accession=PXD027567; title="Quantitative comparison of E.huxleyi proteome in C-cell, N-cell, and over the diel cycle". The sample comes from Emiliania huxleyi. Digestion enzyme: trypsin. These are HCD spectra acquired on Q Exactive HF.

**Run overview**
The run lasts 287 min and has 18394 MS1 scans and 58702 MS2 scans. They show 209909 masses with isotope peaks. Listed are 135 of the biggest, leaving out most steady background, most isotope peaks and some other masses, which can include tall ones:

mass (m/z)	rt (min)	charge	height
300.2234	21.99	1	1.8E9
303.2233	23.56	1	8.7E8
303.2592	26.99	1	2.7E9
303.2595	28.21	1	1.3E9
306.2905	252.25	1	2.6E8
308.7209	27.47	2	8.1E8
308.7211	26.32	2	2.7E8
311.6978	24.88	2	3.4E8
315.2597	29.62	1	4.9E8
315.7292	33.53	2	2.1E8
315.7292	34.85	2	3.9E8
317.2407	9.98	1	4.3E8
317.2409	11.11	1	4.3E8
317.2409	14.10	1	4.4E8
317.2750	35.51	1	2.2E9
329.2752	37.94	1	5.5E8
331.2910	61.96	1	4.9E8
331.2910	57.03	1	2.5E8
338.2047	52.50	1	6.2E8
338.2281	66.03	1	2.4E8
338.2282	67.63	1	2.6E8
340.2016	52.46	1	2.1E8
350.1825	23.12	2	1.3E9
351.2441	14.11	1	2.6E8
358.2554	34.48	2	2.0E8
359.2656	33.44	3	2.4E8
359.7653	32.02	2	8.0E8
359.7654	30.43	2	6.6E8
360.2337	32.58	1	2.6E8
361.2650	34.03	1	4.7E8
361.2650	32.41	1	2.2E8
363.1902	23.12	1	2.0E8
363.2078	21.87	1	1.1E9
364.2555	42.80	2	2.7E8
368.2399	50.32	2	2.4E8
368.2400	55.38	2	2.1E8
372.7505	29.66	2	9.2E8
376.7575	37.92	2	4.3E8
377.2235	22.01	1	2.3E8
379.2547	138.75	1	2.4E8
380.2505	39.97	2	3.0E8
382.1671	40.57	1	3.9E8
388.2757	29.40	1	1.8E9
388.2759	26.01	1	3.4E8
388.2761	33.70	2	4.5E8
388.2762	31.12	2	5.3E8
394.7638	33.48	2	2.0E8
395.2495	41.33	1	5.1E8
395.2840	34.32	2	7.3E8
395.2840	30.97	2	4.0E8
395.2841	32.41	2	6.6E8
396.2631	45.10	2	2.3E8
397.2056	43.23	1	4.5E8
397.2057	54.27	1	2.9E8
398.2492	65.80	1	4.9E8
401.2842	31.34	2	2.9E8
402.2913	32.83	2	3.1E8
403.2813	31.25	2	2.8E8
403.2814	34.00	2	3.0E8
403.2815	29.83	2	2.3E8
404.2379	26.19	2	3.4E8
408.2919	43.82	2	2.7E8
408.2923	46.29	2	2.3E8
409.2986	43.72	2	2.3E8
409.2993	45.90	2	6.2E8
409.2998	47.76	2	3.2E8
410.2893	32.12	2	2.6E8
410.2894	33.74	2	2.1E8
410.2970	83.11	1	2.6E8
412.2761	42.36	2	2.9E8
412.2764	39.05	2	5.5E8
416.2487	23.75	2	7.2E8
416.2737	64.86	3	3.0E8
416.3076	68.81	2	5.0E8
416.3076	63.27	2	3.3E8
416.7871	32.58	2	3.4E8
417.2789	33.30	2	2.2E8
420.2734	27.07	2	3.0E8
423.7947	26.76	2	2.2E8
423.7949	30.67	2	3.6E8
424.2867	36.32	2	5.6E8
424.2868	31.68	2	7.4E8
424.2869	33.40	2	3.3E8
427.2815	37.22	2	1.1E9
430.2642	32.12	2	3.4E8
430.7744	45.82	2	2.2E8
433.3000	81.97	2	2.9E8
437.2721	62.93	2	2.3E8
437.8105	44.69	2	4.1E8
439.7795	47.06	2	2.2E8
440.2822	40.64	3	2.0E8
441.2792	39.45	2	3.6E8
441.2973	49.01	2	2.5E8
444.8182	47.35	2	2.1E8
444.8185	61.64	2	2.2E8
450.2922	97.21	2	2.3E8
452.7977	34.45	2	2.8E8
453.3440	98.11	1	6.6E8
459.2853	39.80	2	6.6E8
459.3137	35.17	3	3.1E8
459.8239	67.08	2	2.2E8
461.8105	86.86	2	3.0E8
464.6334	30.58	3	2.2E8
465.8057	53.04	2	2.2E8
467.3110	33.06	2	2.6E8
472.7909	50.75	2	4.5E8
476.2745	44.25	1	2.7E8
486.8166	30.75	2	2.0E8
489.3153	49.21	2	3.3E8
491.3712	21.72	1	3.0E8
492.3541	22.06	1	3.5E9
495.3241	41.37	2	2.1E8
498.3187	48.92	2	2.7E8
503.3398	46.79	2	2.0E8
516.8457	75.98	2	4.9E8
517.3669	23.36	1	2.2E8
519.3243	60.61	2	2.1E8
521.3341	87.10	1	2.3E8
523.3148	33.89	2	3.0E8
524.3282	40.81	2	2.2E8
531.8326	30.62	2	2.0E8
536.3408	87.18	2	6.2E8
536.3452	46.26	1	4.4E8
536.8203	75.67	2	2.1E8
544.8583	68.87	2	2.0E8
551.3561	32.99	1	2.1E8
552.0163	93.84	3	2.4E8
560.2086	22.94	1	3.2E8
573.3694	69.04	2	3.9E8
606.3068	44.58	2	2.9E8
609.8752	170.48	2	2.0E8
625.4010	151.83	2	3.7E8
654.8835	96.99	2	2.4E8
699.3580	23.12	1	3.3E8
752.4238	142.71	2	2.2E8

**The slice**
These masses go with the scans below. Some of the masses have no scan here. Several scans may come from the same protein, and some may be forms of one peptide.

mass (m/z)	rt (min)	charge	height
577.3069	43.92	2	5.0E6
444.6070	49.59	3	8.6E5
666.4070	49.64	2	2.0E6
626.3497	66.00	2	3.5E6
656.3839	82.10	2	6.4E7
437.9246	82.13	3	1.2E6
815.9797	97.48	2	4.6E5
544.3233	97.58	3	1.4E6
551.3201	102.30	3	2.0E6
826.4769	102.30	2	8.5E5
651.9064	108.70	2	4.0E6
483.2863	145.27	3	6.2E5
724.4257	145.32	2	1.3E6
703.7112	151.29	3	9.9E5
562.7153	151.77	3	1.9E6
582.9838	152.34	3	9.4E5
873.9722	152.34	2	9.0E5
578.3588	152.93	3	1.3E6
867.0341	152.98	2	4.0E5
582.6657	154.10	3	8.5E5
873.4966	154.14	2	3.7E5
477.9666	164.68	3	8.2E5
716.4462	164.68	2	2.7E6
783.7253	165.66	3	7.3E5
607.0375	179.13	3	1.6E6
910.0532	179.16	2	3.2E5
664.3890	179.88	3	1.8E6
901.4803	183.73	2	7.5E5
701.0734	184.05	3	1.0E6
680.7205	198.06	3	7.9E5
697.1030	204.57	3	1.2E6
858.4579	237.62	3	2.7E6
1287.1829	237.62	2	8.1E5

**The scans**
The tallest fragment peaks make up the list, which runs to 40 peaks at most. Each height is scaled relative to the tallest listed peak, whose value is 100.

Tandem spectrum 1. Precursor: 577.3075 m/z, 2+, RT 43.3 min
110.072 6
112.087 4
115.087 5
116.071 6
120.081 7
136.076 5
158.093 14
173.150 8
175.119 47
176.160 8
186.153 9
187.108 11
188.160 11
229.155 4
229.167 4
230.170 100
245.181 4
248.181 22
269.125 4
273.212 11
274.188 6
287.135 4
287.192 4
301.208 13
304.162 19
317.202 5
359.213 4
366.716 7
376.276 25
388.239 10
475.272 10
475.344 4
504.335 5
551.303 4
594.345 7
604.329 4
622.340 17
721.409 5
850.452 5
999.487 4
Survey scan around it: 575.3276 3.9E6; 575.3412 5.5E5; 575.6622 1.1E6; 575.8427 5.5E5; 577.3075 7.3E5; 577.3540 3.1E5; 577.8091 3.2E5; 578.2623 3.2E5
Fragment annotation: 112.09 [R-NH3 immonium], 120.08 [F immonium], 158.09 [y1-NH3], 175.12 [y1], 230.17 [intact tag], 273.21 [a1], 287.14 [y2-NH3], 301.21 [b1], 304.16 [y2], 388.24 [b2], 475.27 [b3], 594.35 [a4], 604.33 [b4-H2O], 622.34 [b4], 721.41 [b5], 850.45 [b6]
Match: (+229.16)-ASSFVEER
ID confidence: 95%
Alternative assignments: none close
Protein: Uncharacterized protein (EMIHUDRAFT_445491, R1C0M0)

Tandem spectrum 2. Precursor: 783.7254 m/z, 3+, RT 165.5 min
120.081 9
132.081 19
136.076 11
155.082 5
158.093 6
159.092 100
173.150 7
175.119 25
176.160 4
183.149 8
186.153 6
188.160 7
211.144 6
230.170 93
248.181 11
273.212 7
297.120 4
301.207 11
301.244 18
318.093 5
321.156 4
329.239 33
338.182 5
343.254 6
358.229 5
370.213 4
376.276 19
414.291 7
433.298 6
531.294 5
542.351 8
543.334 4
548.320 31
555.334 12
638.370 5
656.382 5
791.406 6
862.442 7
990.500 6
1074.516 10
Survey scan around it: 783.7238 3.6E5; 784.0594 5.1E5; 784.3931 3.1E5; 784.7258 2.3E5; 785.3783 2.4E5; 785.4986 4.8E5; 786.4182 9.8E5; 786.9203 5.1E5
Fragment annotation: 136.08 [Y immonium], 158.09 [y1-NH3], 159.09 [W immonium], 175.12 [y1], 183.15 [PL-CO internal], 211.14 [PL internal], 230.17 [intact tag], 301.24 [a1], 318.09 [SDD internal], 321.16 [y2-NH3], 329.24 [b1], 338.18 [y2], 531.29 [y4-NH3], 548.32 [y4], 555.33 [b3], 638.37 [b4-H2O], 656.38 [b4], 791.41 [y6], 862.44 [y7], 990.50 [y8], 1074.52 [b8]
Match: (+229.16)-VPETTSDDWVQANEPLYR
ID confidence: 99%
Alternative assignments: none close
Protein: ATP-dependent Clp protease proteolytic subunit (EMIHUDRAFT_433678, R1FM85)

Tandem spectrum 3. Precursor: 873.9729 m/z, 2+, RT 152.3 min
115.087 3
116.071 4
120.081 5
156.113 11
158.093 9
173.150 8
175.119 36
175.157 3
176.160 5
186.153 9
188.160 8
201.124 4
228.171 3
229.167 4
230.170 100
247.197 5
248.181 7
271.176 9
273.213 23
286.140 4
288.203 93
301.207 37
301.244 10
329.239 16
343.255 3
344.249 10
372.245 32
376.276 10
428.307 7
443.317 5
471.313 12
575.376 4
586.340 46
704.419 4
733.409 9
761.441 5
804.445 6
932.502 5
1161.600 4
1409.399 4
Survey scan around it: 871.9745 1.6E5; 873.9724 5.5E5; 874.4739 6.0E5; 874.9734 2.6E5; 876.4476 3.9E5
Fragment annotation: 120.08 [F immonium], 158.09 [y1-NH3], 175.12 [y1], 230.17 [intact tag], 271.18 [y2-NH3], 273.21 [a1], 286.14 [AVD internal], 288.20 [y2], 301.21 [b1], 344.25 [a2], 372.25 [b2], 443.32 [a3], 471.31 [b3], 586.34 [b4], 733.41 [b5], 804.45 [b6], 932.50 [b7], 1161.60 [y10]
Match: (+229.16)-AAVDFAQQNGLDLR
ID confidence: 99%
Alternative assignments: none close
Protein: NAD-dependent epimerase/dehydratase domain-containing protein (EMIHUDRAFT_108568, R1DY53)

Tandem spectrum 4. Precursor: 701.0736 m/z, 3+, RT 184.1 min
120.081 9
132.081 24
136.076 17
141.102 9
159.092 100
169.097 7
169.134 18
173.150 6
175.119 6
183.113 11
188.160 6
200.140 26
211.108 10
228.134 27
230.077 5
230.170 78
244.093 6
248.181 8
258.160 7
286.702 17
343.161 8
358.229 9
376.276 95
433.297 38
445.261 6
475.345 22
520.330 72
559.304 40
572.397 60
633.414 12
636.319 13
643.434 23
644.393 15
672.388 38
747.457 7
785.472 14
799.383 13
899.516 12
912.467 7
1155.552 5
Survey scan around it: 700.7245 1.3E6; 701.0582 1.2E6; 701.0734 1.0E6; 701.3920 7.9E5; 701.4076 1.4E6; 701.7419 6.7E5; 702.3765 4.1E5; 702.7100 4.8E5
Fragment annotation: 230.17 [intact tag], 343.16 [NLD internal], 358.23 [b1], 376.28 [y1], 433.30 [y2], 445.26 [b2], 520.33 [y3], 559.30 [b3], 633.41 [y4], 644.39 [a4], 672.39 [b4], 747.46 [y5], 785.47 [b5], 899.52 [b6]
Match: (+229.16)-QSNIINLDNLNISGK(+229.16)
ID confidence: 99%
Alternative assignments: none close
Protein: ENTH domain-containing protein (EHUX00137_LOCUS29383, A0A7S3WP18)

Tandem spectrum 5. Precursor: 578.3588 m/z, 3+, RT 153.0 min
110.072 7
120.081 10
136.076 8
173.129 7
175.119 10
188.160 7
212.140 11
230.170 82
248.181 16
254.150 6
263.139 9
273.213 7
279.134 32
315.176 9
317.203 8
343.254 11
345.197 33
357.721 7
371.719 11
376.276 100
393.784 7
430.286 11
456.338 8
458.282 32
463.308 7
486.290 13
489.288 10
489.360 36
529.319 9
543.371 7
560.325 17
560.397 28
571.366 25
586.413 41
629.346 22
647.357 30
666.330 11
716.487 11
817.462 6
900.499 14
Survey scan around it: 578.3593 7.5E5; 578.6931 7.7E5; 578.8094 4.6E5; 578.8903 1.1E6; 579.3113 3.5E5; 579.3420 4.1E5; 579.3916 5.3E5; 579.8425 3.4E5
Fragment annotation: 230.17 [intact tag], 317.20 [b1], 376.28 [y1], 489.29 [b3], 489.36 [y2], 543.37 [y3-NH3], 560.33 [b4], 560.40 [y3], 629.35 [b5-H2O], 647.36 [b5], 716.49 [y5], 817.46 [b7], 900.50 [b8-H2O]
Match: (+229.16)-STAASLGTVGVALK(+229.16)
ID confidence: 99%
Alternative assignments: none close
Protein: Dihydroxyacetone kinase (EHUX00137_LOCUS44694, A0A7S3TWI9)

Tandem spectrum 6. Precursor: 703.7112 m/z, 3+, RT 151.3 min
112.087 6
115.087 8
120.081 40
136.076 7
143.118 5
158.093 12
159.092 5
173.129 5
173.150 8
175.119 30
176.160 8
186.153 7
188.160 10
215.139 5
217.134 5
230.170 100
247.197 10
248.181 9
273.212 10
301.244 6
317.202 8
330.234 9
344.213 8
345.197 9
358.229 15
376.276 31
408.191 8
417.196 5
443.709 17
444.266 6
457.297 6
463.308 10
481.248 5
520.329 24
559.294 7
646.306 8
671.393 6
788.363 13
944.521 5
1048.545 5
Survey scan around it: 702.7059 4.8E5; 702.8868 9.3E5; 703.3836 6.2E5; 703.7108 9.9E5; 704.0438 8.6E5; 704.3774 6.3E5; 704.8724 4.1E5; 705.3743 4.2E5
Fragment annotation: 112.09 [R-NH3 immonium], 120.08 [F immonium], 158.09 [y1-NH3], 175.12 [y1], 230.17 [intact tag], 317.20 [b1], 481.25 [b8(2+)]
Match: (+229.16)-SGGSTGERPFSDIITSIR
ID confidence: 60%
Alternative assignments: none close
Protein: Cytochrome b559 subunit alpha (psbE, Q4G380), if the peptide is right

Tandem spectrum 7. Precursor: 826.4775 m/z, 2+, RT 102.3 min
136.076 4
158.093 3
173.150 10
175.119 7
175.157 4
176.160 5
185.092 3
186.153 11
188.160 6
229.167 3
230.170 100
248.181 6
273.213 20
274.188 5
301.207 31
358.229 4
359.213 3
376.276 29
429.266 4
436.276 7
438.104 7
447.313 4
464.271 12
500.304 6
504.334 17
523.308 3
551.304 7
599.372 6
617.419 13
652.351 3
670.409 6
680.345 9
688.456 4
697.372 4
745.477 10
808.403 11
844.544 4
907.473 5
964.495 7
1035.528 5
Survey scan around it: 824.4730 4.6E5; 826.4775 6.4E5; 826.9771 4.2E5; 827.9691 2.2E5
Fragment annotation: 136.08 [Y immonium], 230.17 [intact tag], 273.21 [a1], 301.21 [b1], 376.28 [y1], 436.28 [a2], 447.31 [y2], 464.27 [b2], 504.33 [y3], 523.31 [a3], 551.30 [b3], 617.42 [y4], 652.35 [a4], 680.35 [b4], 688.46 [y5], 745.48 [y6], 808.40 [b5], 844.54 [y7], 907.47 [b6], 964.50 [b7], 1035.53 [b8]
Match: (+229.16)-AYSEQVGALGAK(+229.16)
ID confidence: 99%
Alternative assignments: none close
Protein: NAD-dependent epimerase/dehydratase domain-containing protein (EMIHUDRAFT_108568, R1DY53)

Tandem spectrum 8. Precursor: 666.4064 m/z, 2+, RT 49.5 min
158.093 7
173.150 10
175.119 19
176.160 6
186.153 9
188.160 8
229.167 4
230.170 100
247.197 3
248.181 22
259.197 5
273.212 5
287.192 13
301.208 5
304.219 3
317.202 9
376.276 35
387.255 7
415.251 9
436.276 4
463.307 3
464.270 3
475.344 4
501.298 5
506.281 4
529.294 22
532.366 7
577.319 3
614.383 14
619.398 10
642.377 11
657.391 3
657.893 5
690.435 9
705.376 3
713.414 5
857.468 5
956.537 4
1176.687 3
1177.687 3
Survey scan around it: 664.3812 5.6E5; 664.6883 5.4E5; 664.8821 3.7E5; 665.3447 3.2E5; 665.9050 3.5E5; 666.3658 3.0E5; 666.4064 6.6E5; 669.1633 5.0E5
Fragment annotation: 230.17 [intact tag], 259.20 [a1], 287.19 [b1], 376.28 [y1], 387.26 [a2], 415.25 [b2], 475.34 [y2], 501.30 [a3], 529.29 [b3], 532.37 [y3], 614.38 [a4], 619.40 [y4], 642.38 [b4], 657.89 [prec-NH3(2+)], 690.44 [y5], 713.41 [b5], 857.47 [b7], 956.54 [b8]
Match: (+229.16)-GQNIASGVK(+229.16)
ID confidence: 99%
Alternative assignments: none close
Protein: NAD-dependent epimerase/dehydratase domain-containing protein (EMIHUDRAFT_108568, R1DY53)

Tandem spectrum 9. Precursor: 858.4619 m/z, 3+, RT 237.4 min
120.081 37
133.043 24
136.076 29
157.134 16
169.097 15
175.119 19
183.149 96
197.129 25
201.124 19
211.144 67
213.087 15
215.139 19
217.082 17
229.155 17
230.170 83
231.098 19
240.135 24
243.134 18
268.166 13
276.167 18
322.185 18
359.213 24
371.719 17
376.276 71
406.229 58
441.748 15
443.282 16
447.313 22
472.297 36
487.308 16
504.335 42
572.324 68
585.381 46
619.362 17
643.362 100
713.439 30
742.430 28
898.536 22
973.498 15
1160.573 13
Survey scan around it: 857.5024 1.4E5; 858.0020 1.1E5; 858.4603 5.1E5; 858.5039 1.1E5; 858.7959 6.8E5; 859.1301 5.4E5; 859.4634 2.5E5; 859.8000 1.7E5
Fragment annotation: 133.04 [C(cam) immonium], 230.17 [intact tag], 376.28 [y1], 443.28 [b3], 487.31 [y2-NH3], 504.34 [y2], 572.32 [b4], 619.36 [y3], 643.36 [b5], 742.43 [b6], 973.50 [b8]
Match: (+229.16)-AAAEAVC(+57.02)ALEPLLTEWDQK(+229.16)
ID confidence: 90%
Alternative assignments: none close
Protein: Dihydroxyacetone kinase (EHUX00137_LOCUS44694, A0A7S3TWI9)

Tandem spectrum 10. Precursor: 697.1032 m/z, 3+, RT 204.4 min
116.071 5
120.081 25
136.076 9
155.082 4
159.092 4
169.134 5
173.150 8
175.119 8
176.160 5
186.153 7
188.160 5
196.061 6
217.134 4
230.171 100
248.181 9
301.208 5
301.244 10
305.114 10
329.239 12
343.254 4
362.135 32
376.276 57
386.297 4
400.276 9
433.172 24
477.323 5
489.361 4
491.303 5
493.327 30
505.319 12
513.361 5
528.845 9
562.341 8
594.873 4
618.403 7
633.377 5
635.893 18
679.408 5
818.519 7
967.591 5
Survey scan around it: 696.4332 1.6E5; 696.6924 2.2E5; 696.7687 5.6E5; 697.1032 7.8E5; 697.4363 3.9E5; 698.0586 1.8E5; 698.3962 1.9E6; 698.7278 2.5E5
Fragment annotation: 230.17 [intact tag], 301.24 [a1], 329.24 [b1], 376.28 [y1], 400.28 [b2], 493.33 [b5(2+)], 505.32 [y2], 513.36 [b3], 528.85 [b6(2+)], 618.40 [y3], 635.89 [b8(2+)], 679.41 [b9(2+)], 818.52 [y5]
Match: (+229.16)-VALK(+229.16)DAVDSLIEK(+229.16) isolated at M+1
ID confidence: 99%
Alternative assignments: none close
Protein: NAD-dependent epimerase/dehydratase domain-containing protein (EMIHUDRAFT_108568, R1DY53)

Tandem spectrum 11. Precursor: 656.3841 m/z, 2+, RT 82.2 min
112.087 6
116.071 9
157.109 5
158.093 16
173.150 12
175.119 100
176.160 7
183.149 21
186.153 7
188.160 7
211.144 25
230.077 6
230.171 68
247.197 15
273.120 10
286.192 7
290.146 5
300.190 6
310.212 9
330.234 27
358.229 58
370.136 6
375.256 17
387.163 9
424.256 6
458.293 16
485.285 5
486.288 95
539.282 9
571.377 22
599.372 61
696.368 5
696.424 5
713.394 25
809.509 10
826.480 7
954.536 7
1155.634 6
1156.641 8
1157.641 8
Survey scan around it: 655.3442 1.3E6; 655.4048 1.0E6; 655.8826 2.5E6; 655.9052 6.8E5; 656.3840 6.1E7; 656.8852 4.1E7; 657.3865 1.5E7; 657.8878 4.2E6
Fragment annotation: 112.09 [R-NH3 immonium], 157.11 [y1-H2O], 158.09 [y1-NH3], 175.12 [y1], 183.15 [IP-CO internal], 211.14 [IP internal], 230.08 [ND internal], 230.17 [intact tag], 273.12 [y2-NH3], 290.15 [y2], 310.21 [PLV internal], 330.23 [a1], 358.23 [b1], 387.16 [y3-NH3], 424.26 [PLVN internal], 458.29 [a2], 486.29 [b2], 539.28 [PLVND internal], 571.38 [a3], 599.37 [b3], 696.37 [y6-NH3], 696.42 [b4], 713.39 [y6], 809.51 [b5], 826.48 [y7], 954.54 [y8]
Match: (+229.16)-QQIPLVNDR
ID confidence: 99%
Alternative assignments: none close
Protein: Cytochrome b559 subunit alpha (psbE, Q4G380)

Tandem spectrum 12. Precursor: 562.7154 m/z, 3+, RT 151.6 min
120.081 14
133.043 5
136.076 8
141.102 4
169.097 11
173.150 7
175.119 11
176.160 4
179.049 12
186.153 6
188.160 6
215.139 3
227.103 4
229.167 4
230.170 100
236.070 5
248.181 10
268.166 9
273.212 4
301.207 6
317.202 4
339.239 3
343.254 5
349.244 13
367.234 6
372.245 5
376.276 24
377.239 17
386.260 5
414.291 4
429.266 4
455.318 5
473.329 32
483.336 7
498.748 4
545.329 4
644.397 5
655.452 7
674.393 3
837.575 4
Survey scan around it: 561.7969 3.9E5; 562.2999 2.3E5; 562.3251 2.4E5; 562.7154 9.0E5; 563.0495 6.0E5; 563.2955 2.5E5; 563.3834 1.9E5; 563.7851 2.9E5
Fragment annotation: 120.08 [F immonium], 230.17 [intact tag], 268.17 [PAV internal], 349.24 [a1], 367.23 [PAVV internal], 376.28 [y1], 377.24 [b1], 455.32 [y2-H2O], 473.33 [y2], 545.33 [b3], 644.40 [b4], 655.45 [y8(2+)], 837.58 [PAVVIK(+229.16) internal]
Match: (+229.16)-FPAVVIK(+229.16)PK(+229.16)
ID confidence: 99%
Alternative assignments: none close
Protein: ENTH domain-containing protein (EHUX00137_LOCUS29383, A0A7S3WP18)

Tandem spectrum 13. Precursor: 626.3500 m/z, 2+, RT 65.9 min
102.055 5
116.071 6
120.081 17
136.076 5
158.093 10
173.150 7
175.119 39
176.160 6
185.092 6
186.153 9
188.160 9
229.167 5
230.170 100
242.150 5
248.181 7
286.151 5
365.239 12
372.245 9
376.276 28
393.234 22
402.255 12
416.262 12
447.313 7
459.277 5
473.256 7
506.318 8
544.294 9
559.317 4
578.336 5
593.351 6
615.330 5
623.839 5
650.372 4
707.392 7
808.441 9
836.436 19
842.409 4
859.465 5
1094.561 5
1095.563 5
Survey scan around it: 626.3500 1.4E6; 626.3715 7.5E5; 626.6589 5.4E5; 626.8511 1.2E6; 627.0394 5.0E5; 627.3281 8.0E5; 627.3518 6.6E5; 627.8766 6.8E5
Fragment annotation: 102.06 [E immonium], 136.08 [Y immonium], 158.09 [y1-NH3], 175.12 [y1], 230.17 [intact tag], 286.15 [y2-NH3], 365.24 [a1], 393.23 [b1], 416.26 [y3], 506.32 [b2], 593.35 [b3], 650.37 [b4], 707.39 [b5], 808.44 [a6], 836.44 [b6], 859.47 [y8]
Match: (+229.16)-YLSGGELQR
ID confidence: 99%
Alternative assignments: none close
Protein: GH10 domain-containing protein (EMIHUDRAFT_228116, R1DH31)

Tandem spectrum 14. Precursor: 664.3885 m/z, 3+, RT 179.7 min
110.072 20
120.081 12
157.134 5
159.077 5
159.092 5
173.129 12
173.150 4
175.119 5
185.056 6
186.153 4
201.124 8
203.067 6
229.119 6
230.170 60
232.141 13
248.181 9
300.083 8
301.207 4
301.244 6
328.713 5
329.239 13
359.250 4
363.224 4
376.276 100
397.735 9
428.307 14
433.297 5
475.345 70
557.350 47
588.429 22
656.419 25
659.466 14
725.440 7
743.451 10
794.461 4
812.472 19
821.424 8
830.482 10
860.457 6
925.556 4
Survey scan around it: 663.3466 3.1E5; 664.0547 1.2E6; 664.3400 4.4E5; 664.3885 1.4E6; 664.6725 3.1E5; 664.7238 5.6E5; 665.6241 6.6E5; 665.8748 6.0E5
Fragment annotation: 159.08 [SA internal], 173.13 [SL-CO internal], 185.06 [DS-H2O internal], 201.12 [SL internal], 203.07 [DS internal], 229.12 [VE internal], 230.17 [intact tag], 301.24 [a1], 329.24 [b1], 359.25 [y1-NH3], 376.28 [y1], 428.31 [b2], 475.35 [y2], 557.35 [b3], 588.43 [y3], 656.42 [b4], 659.47 [y4], 725.44 [b5-H2O], 743.45 [b5], 812.47 [b6-H2O], 830.48 [b6], 925.56 [b7-H2O]
Match: (+229.16)-VVEVSSLDDSAALVK(+229.16) isolated at M+1
ID confidence: 99%
Alternative assignments: none close
Protein: NAD-dependent epimerase/dehydratase domain-containing protein (EMIHUDRAFT_108568, R1DY53)

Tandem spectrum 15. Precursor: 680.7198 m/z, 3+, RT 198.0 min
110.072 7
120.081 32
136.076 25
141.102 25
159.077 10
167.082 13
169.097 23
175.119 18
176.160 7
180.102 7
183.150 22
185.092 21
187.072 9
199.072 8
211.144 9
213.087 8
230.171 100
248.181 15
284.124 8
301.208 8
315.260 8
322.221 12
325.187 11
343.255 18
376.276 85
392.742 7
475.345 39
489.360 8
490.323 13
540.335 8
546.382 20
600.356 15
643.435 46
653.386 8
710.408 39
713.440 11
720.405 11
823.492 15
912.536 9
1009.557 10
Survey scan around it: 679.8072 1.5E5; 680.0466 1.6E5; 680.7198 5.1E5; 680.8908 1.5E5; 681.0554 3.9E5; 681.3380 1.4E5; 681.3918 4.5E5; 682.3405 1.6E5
Fragment annotation: 120.08 [F immonium], 136.08 [Y immonium], 141.10 [PA-CO internal], 159.08 [AD-CO internal], 169.10 [PA internal], 185.09 [DP-CO internal], 187.07 [AD internal], 213.09 [DP internal], 230.17 [intact tag], 284.12 [DPA internal], 315.26 [a1], 322.22 [y4(2+)], 343.26 [b1], 376.28 [y1], 475.35 [y2], 490.32 [b2], 546.38 [y3], 643.44 [y4], 653.39 [b3], 710.41 [b4], 823.49 [b5], 1009.56 [b7]
Match: (+229.16)-LFYGLADATTDPAVK(+229.16)
ID confidence: 99%
Alternative assignments: none close
Protein: Uncharacterized protein (EMIHUDRAFT_445491, R1C0M0)

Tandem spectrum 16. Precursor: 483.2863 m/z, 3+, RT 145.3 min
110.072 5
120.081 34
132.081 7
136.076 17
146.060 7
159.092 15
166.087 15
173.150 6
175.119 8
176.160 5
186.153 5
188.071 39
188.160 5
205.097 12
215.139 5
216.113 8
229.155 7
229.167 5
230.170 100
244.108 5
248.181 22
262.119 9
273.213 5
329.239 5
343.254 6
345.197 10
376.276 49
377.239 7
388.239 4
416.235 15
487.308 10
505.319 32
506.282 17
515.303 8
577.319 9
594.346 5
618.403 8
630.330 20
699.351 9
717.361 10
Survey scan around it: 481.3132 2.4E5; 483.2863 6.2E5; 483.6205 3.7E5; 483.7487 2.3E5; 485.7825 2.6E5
Fragment annotation: 230.17 [intact tag], 345.20 [b1], 376.28 [y1], 388.24 [a2], 416.24 [b2], 487.31 [a3], 505.32 [y2], 515.30 [b3], 618.40 [y3], 630.33 [b4], 699.35 [b5-H2O], 717.36 [b5]
Match: (+229.16)-DAVDSLIEK(+229.16)
ID confidence: 99%
Alternative assignments: none close
Protein: NAD-dependent epimerase/dehydratase domain-containing protein (EMIHUDRAFT_108568, R1DY53)

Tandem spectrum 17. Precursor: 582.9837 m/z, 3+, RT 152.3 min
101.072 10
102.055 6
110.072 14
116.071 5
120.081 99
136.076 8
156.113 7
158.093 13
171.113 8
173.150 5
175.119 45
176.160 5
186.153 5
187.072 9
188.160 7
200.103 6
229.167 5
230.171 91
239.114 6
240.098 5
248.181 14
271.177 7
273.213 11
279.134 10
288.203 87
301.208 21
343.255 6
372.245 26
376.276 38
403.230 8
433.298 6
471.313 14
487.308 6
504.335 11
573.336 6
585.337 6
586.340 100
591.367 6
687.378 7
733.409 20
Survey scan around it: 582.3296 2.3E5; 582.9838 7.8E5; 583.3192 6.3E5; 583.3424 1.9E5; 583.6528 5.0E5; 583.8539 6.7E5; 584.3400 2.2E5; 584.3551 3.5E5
The same neutral mass as scan 3, at another charge and at about the same time. Shared peaks include that scan's b1, b2, b3, b4, b5, y1 and y2.
Fragment annotation: 101.07 [Q immonium], 120.08 [F immonium], 158.09 [y1-NH3], 171.11 [AV internal], 175.12 [y1], 200.10 [AQ internal], 230.17 [intact tag], 271.18 [y2-NH3], 273.21 [a1], 288.20 [y2], 301.21 [b1], 372.25 [b2], 403.23 [y3], 471.31 [b3], 573.34 [y5], 586.34 [b4], 687.38 [y6], 733.41 [b5]
Match: (+229.16)-AAVDFAQQNGLDLR
ID confidence: 99%
Alternative assignments: none close
Protein: NAD-dependent epimerase/dehydratase domain-containing protein (EMIHUDRAFT_108568, R1DY53)

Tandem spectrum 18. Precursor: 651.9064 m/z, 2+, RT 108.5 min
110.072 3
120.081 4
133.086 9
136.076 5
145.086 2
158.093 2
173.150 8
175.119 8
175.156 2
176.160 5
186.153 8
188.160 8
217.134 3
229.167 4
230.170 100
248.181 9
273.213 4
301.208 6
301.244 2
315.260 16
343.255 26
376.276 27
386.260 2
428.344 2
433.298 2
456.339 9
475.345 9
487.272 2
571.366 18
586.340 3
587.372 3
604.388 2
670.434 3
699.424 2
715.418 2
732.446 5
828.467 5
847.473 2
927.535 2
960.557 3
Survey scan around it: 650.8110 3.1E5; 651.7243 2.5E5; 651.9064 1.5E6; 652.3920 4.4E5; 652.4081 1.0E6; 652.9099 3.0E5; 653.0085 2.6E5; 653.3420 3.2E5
Fragment annotation: 230.17 [intact tag], 315.26 [a1], 343.26 [b1], 376.28 [y1], 428.34 [a2], 456.34 [b2], 475.35 [y2], 571.37 [b3], 604.39 [y3], 699.42 [b4], 715.42 [y4-NH3], 732.45 [y4], 828.47 [b5], 847.47 [y5], 927.54 [b6], 960.56 [y6]
Match: (+229.16)-LLDQEVK(+229.16)
ID confidence: 99%
Alternative assignments: none close
Protein: GH10 domain-containing protein (EMIHUDRAFT_228116, R1DH31)

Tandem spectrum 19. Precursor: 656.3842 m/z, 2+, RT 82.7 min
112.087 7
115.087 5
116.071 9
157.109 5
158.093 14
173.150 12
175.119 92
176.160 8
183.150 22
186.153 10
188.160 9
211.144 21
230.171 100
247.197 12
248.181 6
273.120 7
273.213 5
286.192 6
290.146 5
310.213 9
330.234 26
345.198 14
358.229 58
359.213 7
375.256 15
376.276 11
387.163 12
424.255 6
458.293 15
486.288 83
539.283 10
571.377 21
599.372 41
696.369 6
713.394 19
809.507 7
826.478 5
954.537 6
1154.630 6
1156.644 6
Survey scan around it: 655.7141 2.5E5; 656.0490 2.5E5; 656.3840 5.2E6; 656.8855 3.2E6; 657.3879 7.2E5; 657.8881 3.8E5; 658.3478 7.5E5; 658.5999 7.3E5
Same precursor as scan 11. Shared peaks include scan 11's b2, b3, b5, y1, y2, y6, y7 and y8.
Fragment annotation: 112.09 [R-NH3 immonium], 157.11 [y1-H2O], 158.09 [y1-NH3], 175.12 [y1], 183.15 [IP-CO internal], 211.14 [IP internal], 230.17 [intact tag], 273.12 [y2-NH3], 290.15 [y2], 310.21 [PLV internal], 330.23 [a1], 358.23 [b1], 387.16 [y3-NH3], 424.26 [PLVN internal], 458.29 [a2], 486.29 [b2], 539.28 [PLVND internal], 571.38 [a3], 599.37 [b3], 696.37 [y6-NH3], 713.39 [y6], 809.51 [b5], 826.48 [y7], 954.54 [y8]
Match: (+229.16)-QQIPLVNDR
ID confidence: 99%
Alternative assignments: none close
Protein: Cytochrome b559 subunit alpha (psbE, Q4G380)

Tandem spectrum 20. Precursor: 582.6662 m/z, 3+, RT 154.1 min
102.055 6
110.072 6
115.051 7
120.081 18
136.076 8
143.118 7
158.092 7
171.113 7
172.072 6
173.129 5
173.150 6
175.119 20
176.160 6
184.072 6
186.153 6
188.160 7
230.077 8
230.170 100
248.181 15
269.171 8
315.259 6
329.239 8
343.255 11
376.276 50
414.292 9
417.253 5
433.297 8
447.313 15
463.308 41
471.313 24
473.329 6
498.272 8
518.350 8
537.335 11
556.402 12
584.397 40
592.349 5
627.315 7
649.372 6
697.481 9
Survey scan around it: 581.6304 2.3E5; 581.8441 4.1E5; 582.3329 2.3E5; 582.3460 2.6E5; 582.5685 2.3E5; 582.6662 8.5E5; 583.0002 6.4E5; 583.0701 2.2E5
Fragment annotation: 102.06 [E immonium], 172.07 [GGG internal], 230.08 [GGD internal], 230.17 [intact tag], 315.26 [a1], 343.26 [b1], 376.28 [y1], 414.29 [b2], 463.31 [y2], 471.31 [b3], 556.40 [a4], 584.40 [b4], 592.35 [y3], 649.37 [y4], 697.48 [b5]
Match: (+229.16)-LAGLLGGGGDGGESK(+229.16)
ID confidence: 99%
Alternative assignments: none close
Protein: Uncharacterized protein (EMIHUDRAFT_217195, R1DDF2)

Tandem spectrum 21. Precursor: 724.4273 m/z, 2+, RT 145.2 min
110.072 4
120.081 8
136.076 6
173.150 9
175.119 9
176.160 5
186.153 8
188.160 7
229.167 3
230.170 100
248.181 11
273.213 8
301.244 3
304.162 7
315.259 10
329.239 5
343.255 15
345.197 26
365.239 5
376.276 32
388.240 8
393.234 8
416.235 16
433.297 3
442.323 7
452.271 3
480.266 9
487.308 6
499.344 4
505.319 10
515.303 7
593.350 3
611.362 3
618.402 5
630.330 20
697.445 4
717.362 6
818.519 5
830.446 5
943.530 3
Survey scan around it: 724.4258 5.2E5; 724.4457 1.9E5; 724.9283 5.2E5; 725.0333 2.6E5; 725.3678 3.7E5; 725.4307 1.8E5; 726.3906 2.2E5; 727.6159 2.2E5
Same neutral mass as scan 16, in a different charge state and at about the same time. Recurring here: scan 16's b1, b2, b3, b4, b5, y1, y2 and y3.
Fragment annotation: 230.17 [intact tag], 345.20 [b1], 376.28 [y1], 388.24 [a2], 416.24 [b2], 487.31 [a3], 505.32 [y2], 515.30 [b3], 618.40 [y3], 630.33 [b4], 717.36 [b5], 818.52 [y5], 830.45 [b6], 943.53 [b7]
Match: (+229.16)-DAVDSLIEK(+229.16)
ID confidence: 99%
Alternative assignments: none close
Protein: NAD-dependent epimerase/dehydratase domain-containing protein (EMIHUDRAFT_108568, R1DY53)

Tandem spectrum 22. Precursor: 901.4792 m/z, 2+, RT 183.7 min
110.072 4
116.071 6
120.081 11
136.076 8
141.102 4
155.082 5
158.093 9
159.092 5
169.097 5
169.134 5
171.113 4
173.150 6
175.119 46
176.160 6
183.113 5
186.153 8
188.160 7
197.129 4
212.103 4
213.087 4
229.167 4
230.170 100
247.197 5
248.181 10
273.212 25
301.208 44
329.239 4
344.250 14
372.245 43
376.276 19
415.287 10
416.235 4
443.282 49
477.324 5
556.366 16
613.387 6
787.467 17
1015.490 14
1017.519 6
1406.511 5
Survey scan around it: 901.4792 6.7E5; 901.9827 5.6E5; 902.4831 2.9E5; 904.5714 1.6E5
Fragment annotation: 158.09 [y1-NH3], 171.11 [LG internal], 175.12 [y1], 230.17 [intact tag], 273.21 [a1], 301.21 [b1], 344.25 [a2], 372.25 [b2], 415.29 [a3], 443.28 [b3], 556.37 [b4], 613.39 [b5], 787.47 [y7], 1015.49 [b9], 1017.52 [y9]
Match: (+229.16)-AAALGGDDDLTGLLDR
ID confidence: 99%
Alternative assignments: none close
Protein: Uncharacterized protein (EMIHUDRAFT_217195, R1DDF2)

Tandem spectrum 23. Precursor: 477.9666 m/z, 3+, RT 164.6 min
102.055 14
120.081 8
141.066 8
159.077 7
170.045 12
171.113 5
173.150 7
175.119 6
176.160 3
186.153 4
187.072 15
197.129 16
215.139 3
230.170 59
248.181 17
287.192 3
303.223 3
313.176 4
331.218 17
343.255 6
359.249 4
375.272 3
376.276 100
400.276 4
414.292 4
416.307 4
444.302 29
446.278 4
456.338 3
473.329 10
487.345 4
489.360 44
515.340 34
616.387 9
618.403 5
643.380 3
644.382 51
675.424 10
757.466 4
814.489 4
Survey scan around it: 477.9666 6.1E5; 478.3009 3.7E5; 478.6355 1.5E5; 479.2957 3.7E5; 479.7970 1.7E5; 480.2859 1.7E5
Fragment annotation: 102.06 [E immonium], 159.08 [GE-CO internal], 171.11 [LG internal], 187.07 [GE internal], 230.17 [intact tag], 303.22 [a1], 331.22 [b1], 359.25 [y1-NH3], 376.28 [y1], 416.31 [a2], 444.30 [b2], 487.35 [a3], 489.36 [y2], 515.34 [b3], 616.39 [a4], 618.40 [y3], 644.38 [b4], 675.42 [y4], 757.47 [b5], 814.49 [b6]
Match: (+229.16)-TLAELGELK(+229.16)
ID confidence: 99%
Alternative assignments: none close
Protein: NAD-dependent epimerase/dehydratase domain-containing protein (EMIHUDRAFT_108568, R1DY53)

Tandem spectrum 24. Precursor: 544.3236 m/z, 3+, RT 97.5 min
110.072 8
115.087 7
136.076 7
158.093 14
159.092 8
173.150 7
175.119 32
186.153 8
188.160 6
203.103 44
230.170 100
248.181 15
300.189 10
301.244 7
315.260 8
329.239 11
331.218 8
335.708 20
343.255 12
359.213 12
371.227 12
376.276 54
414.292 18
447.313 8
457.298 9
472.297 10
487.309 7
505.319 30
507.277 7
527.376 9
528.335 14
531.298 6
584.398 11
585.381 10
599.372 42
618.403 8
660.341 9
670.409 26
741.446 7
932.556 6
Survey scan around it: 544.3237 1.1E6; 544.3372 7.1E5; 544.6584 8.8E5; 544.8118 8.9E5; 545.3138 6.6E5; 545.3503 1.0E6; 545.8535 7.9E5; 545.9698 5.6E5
Fragment annotation: 230.17 [intact tag], 301.24 [a1], 329.24 [b1], 376.28 [y1], 457.30 [b3], 487.31 [y2-H2O], 505.32 [y2], 528.34 [b4], 599.37 [b5], 618.40 [y3], 670.41 [b6], 741.45 [b7]
Match: (+229.16)-VAGAAAAAGGSLEK(+229.16)
ID confidence: 99%
Alternative assignments: none close
Protein: Dihydroxyacetone kinase (EHUX00137_LOCUS44694, A0A7S3TWI9)

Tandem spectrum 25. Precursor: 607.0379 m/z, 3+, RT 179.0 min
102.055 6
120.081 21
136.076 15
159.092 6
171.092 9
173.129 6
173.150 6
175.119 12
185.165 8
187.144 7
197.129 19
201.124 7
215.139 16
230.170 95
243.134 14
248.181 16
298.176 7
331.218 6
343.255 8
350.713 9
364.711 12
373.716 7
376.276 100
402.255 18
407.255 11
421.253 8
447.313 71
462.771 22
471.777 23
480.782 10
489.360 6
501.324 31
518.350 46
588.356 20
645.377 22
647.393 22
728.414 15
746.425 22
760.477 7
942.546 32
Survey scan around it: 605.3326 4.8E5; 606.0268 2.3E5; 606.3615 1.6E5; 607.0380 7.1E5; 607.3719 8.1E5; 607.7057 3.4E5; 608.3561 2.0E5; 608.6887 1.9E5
Fragment annotation: 102.06 [E immonium], 173.13 [TV-CO internal], 187.14 [TL-CO internal], 197.13 [TL-H2O internal], 201.12 [TV internal], 215.14 [TL internal], 230.17 [intact tag], 243.13 [LE internal], 331.22 [b1], 376.28 [y1], 402.26 [b2], 447.31 [y2], 501.32 [b3], 518.35 [y3], 588.36 [b4], 645.38 [b5], 647.39 [y4], 728.41 [b6-H2O], 746.43 [b6], 760.48 [y5], 942.55 [b8-H2O]
Match: (+229.16)-TAVSGTLTVLEAAK(+229.16)
ID confidence: 99%
Alternative assignments: none close
Protein: NAD-dependent epimerase/dehydratase domain-containing protein (EMIHUDRAFT_108568, R1DY53)

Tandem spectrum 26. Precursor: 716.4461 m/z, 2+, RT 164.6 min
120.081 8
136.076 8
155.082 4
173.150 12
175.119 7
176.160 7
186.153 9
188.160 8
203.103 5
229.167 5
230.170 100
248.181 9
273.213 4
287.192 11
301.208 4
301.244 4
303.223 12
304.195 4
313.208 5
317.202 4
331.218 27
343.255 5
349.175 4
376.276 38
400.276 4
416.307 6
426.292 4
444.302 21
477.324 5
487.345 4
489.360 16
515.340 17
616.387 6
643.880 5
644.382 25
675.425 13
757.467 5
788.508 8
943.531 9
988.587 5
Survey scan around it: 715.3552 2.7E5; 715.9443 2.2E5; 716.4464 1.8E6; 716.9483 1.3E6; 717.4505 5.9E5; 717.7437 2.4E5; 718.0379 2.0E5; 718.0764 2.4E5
Same neutral mass as scan 23, in a different charge state and at about the same time. Shared peaks include that scan's b1, b2, b3, b4, b5, y1, y2 and y4.
Fragment annotation: 230.17 [intact tag], 303.22 [a1], 331.22 [b1], 376.28 [y1], 416.31 [a2], 426.29 [b2-H2O], 444.30 [b2], 487.35 [a3], 489.36 [y2], 515.34 [b3], 616.39 [a4], 644.38 [b4], 675.43 [y4], 757.47 [b5], 788.51 [y5], 943.53 [b7], 988.59 [y7]
Match: (+229.16)-TLAELGELK(+229.16)
ID confidence: 99%
Alternative assignments: none close
Protein: NAD-dependent epimerase/dehydratase domain-containing protein (EMIHUDRAFT_108568, R1DY53)

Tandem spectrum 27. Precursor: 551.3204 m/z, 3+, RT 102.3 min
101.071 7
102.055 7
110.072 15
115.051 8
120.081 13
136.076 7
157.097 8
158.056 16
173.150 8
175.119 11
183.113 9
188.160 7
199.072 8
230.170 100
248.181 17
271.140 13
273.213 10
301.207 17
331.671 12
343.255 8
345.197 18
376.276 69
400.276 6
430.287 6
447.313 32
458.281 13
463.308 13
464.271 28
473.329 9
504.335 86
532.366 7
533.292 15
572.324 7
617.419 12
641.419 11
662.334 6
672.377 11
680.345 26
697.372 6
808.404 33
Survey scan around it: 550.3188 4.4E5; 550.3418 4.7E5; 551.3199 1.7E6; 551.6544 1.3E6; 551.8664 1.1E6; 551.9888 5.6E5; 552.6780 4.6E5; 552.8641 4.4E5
The same neutral mass as scan 7, at another charge and at about the same time. Shared peaks include scan 7's b1, b2, b4, b5, y1, y2, y3 and y4.
Fragment annotation: 101.07 [Q immonium], 102.06 [E immonium], 136.08 [Y immonium], 157.10 [VG internal], 230.17 [intact tag], 273.21 [a1], 301.21 [b1], 376.28 [y1], 430.29 [y2-NH3], 447.31 [y2], 464.27 [b2], 504.34 [y3], 533.29 [b3-H2O], 617.42 [y4], 662.33 [b4-H2O], 680.35 [b4], 808.40 [b5]
Match: (+229.16)-AYSEQVGALGAK(+229.16)
ID confidence: 99%
Alternative assignments: none close
Protein: NAD-dependent epimerase/dehydratase domain-containing protein (EMIHUDRAFT_108568, R1DY53)

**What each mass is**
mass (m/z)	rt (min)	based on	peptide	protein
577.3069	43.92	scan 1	(+229.16)-ASSFVEER	Uncharacterized protein (R1C0M0)
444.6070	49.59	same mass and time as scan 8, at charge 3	(+229.16)-GQNIASGVK(+229.16)	NAD-dependent epimerase/dehydratase domain-containing protein (R1DY53)
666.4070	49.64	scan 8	(+229.16)-GQNIASGVK(+229.16)	NAD-dependent epimerase/dehydratase domain-containing protein (R1DY53)
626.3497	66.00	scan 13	(+229.16)-YLSGGELQR	GH10 domain-containing protein (R1DH31)
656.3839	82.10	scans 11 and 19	(+229.16)-QQIPLVNDR	psbE
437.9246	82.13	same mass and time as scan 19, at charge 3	(+229.16)-QQIPLVNDR	psbE
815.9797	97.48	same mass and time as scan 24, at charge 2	(+229.16)-VAGAAAAAGGSLEK(+229.16)	Dihydroxyacetone kinase (A0A7S3TWI9)
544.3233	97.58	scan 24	(+229.16)-VAGAAAAAGGSLEK(+229.16)	Dihydroxyacetone kinase (A0A7S3TWI9)
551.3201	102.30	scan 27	(+229.16)-AYSEQVGALGAK(+229.16)	NAD-dependent epimerase/dehydratase domain-containing protein (R1DY53)
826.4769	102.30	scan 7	(+229.16)-AYSEQVGALGAK(+229.16)	NAD-dependent epimerase/dehydratase domain-containing protein (R1DY53)
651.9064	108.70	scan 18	(+229.16)-LLDQEVK(+229.16)	GH10 domain-containing protein (R1DH31)
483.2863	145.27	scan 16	(+229.16)-DAVDSLIEK(+229.16)	NAD-dependent epimerase/dehydratase domain-containing protein (R1DY53)
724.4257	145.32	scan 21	(+229.16)-DAVDSLIEK(+229.16)	NAD-dependent epimerase/dehydratase domain-containing protein (R1DY53)
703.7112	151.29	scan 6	(+229.16)-SGGSTGERPFSDIITSIR (uncertain)	psbE, if the peptide is right
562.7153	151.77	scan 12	(+229.16)-FPAVVIK(+229.16)PK(+229.16)	ENTH domain-containing protein (A0A7S3WP18)
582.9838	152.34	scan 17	(+229.16)-AAVDFAQQNGLDLR	NAD-dependent epimerase/dehydratase domain-containing protein (R1DY53)
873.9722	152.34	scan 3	(+229.16)-AAVDFAQQNGLDLR	NAD-dependent epimerase/dehydratase domain-containing protein (R1DY53)
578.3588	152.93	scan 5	(+229.16)-STAASLGTVGVALK(+229.16)	Dihydroxyacetone kinase (A0A7S3TWI9)
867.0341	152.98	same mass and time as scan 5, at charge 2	(+229.16)-STAASLGTVGVALK(+229.16)	Dihydroxyacetone kinase (A0A7S3TWI9)
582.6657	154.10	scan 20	(+229.16)-LAGLLGGGGDGGESK(+229.16)	Uncharacterized protein (R1DDF2)
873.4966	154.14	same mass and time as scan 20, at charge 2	(+229.16)-LAGLLGGGGDGGESK(+229.16)	Uncharacterized protein (R1DDF2)
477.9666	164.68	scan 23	(+229.16)-TLAELGELK(+229.16)	NAD-dependent epimerase/dehydratase domain-containing protein (R1DY53)
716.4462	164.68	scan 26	(+229.16)-TLAELGELK(+229.16)	NAD-dependent epimerase/dehydratase domain-containing protein (R1DY53)
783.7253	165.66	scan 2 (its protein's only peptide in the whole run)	(+229.16)-VPETTSDDWVQANEPLYR	ATP-dependent Clp protease proteolytic subunit (R1FM85) (rests on one peptide)
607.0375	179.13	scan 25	(+229.16)-TAVSGTLTVLEAAK(+229.16)	NAD-dependent epimerase/dehydratase domain-containing protein (R1DY53)
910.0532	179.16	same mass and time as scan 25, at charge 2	(+229.16)-TAVSGTLTVLEAAK(+229.16)	NAD-dependent epimerase/dehydratase domain-containing protein (R1DY53)
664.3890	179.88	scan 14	(+229.16)-VVEVSSLDDSAALVK(+229.16) isolated at M+1	NAD-dependent epimerase/dehydratase domain-containing protein (R1DY53)
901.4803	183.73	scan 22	(+229.16)-AAALGGDDDLTGLLDR	Uncharacterized protein (R1DDF2)
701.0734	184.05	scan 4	(+229.16)-QSNIINLDNLNISGK(+229.16)	ENTH domain-containing protein (A0A7S3WP18)
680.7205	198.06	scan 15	(+229.16)-LFYGLADATTDPAVK(+229.16)	Uncharacterized protein (R1C0M0)
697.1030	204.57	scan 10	(+229.16)-VALK(+229.16)DAVDSLIEK(+229.16) isolated at M+1	NAD-dependent epimerase/dehydratase domain-containing protein (R1DY53)
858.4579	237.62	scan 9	(+229.16)-AAAEAVC(+57.02)ALEPLLTEWDQK(+229.16)	Dihydroxyacetone kinase (A0A7S3TWI9)
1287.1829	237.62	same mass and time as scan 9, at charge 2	(+229.16)-AAAEAVC(+57.02)ALEPLLTEWDQK(+229.16)	Dihydroxyacetone kinase (A0A7S3TWI9)

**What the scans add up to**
- Scans 1 and 15: 2 peptides of Uncharacterized protein (EMIHUDRAFT_445491, R1C0M0). These scans cover residues 56-70 and 214-221 of its 312 residues.
- Scans 3, 7, 8, 10, 14, 16, 17, 21, 23, 25, 26 and 27: 8 peptides of NAD-dependent epimerase/dehydratase domain-containing protein (EMIHUDRAFT_108568, R1DY53). These scans cover residues 38-64, 95-108, 170-183, 267-275, 286-294 and 298-310 of its 317 residues.
- Scans 4 and 12: 2 peptides of ENTH domain-containing protein (EHUX00137_LOCUS29383, A0A7S3WP18). These scans cover residues 211-219 and 416-430 of its 503 residues.
- Scans 5, 9 and 24: 3 peptides of Dihydroxyacetone kinase (EHUX00137_LOCUS44694, A0A7S3TWI9). These scans cover residues 189-202, 209-222 and 416-434 of its 549 residues.
- Scans 13 and 18: 2 peptides of GH10 domain-containing protein (EMIHUDRAFT_228116, R1DH31). These scans cover residues 188-203 of its 284 residues.
- Scans 20 and 22: 2 peptides of Uncharacterized protein (EMIHUDRAFT_217195, R1DDF2). These scans cover residues 174-204 of its 279 residues.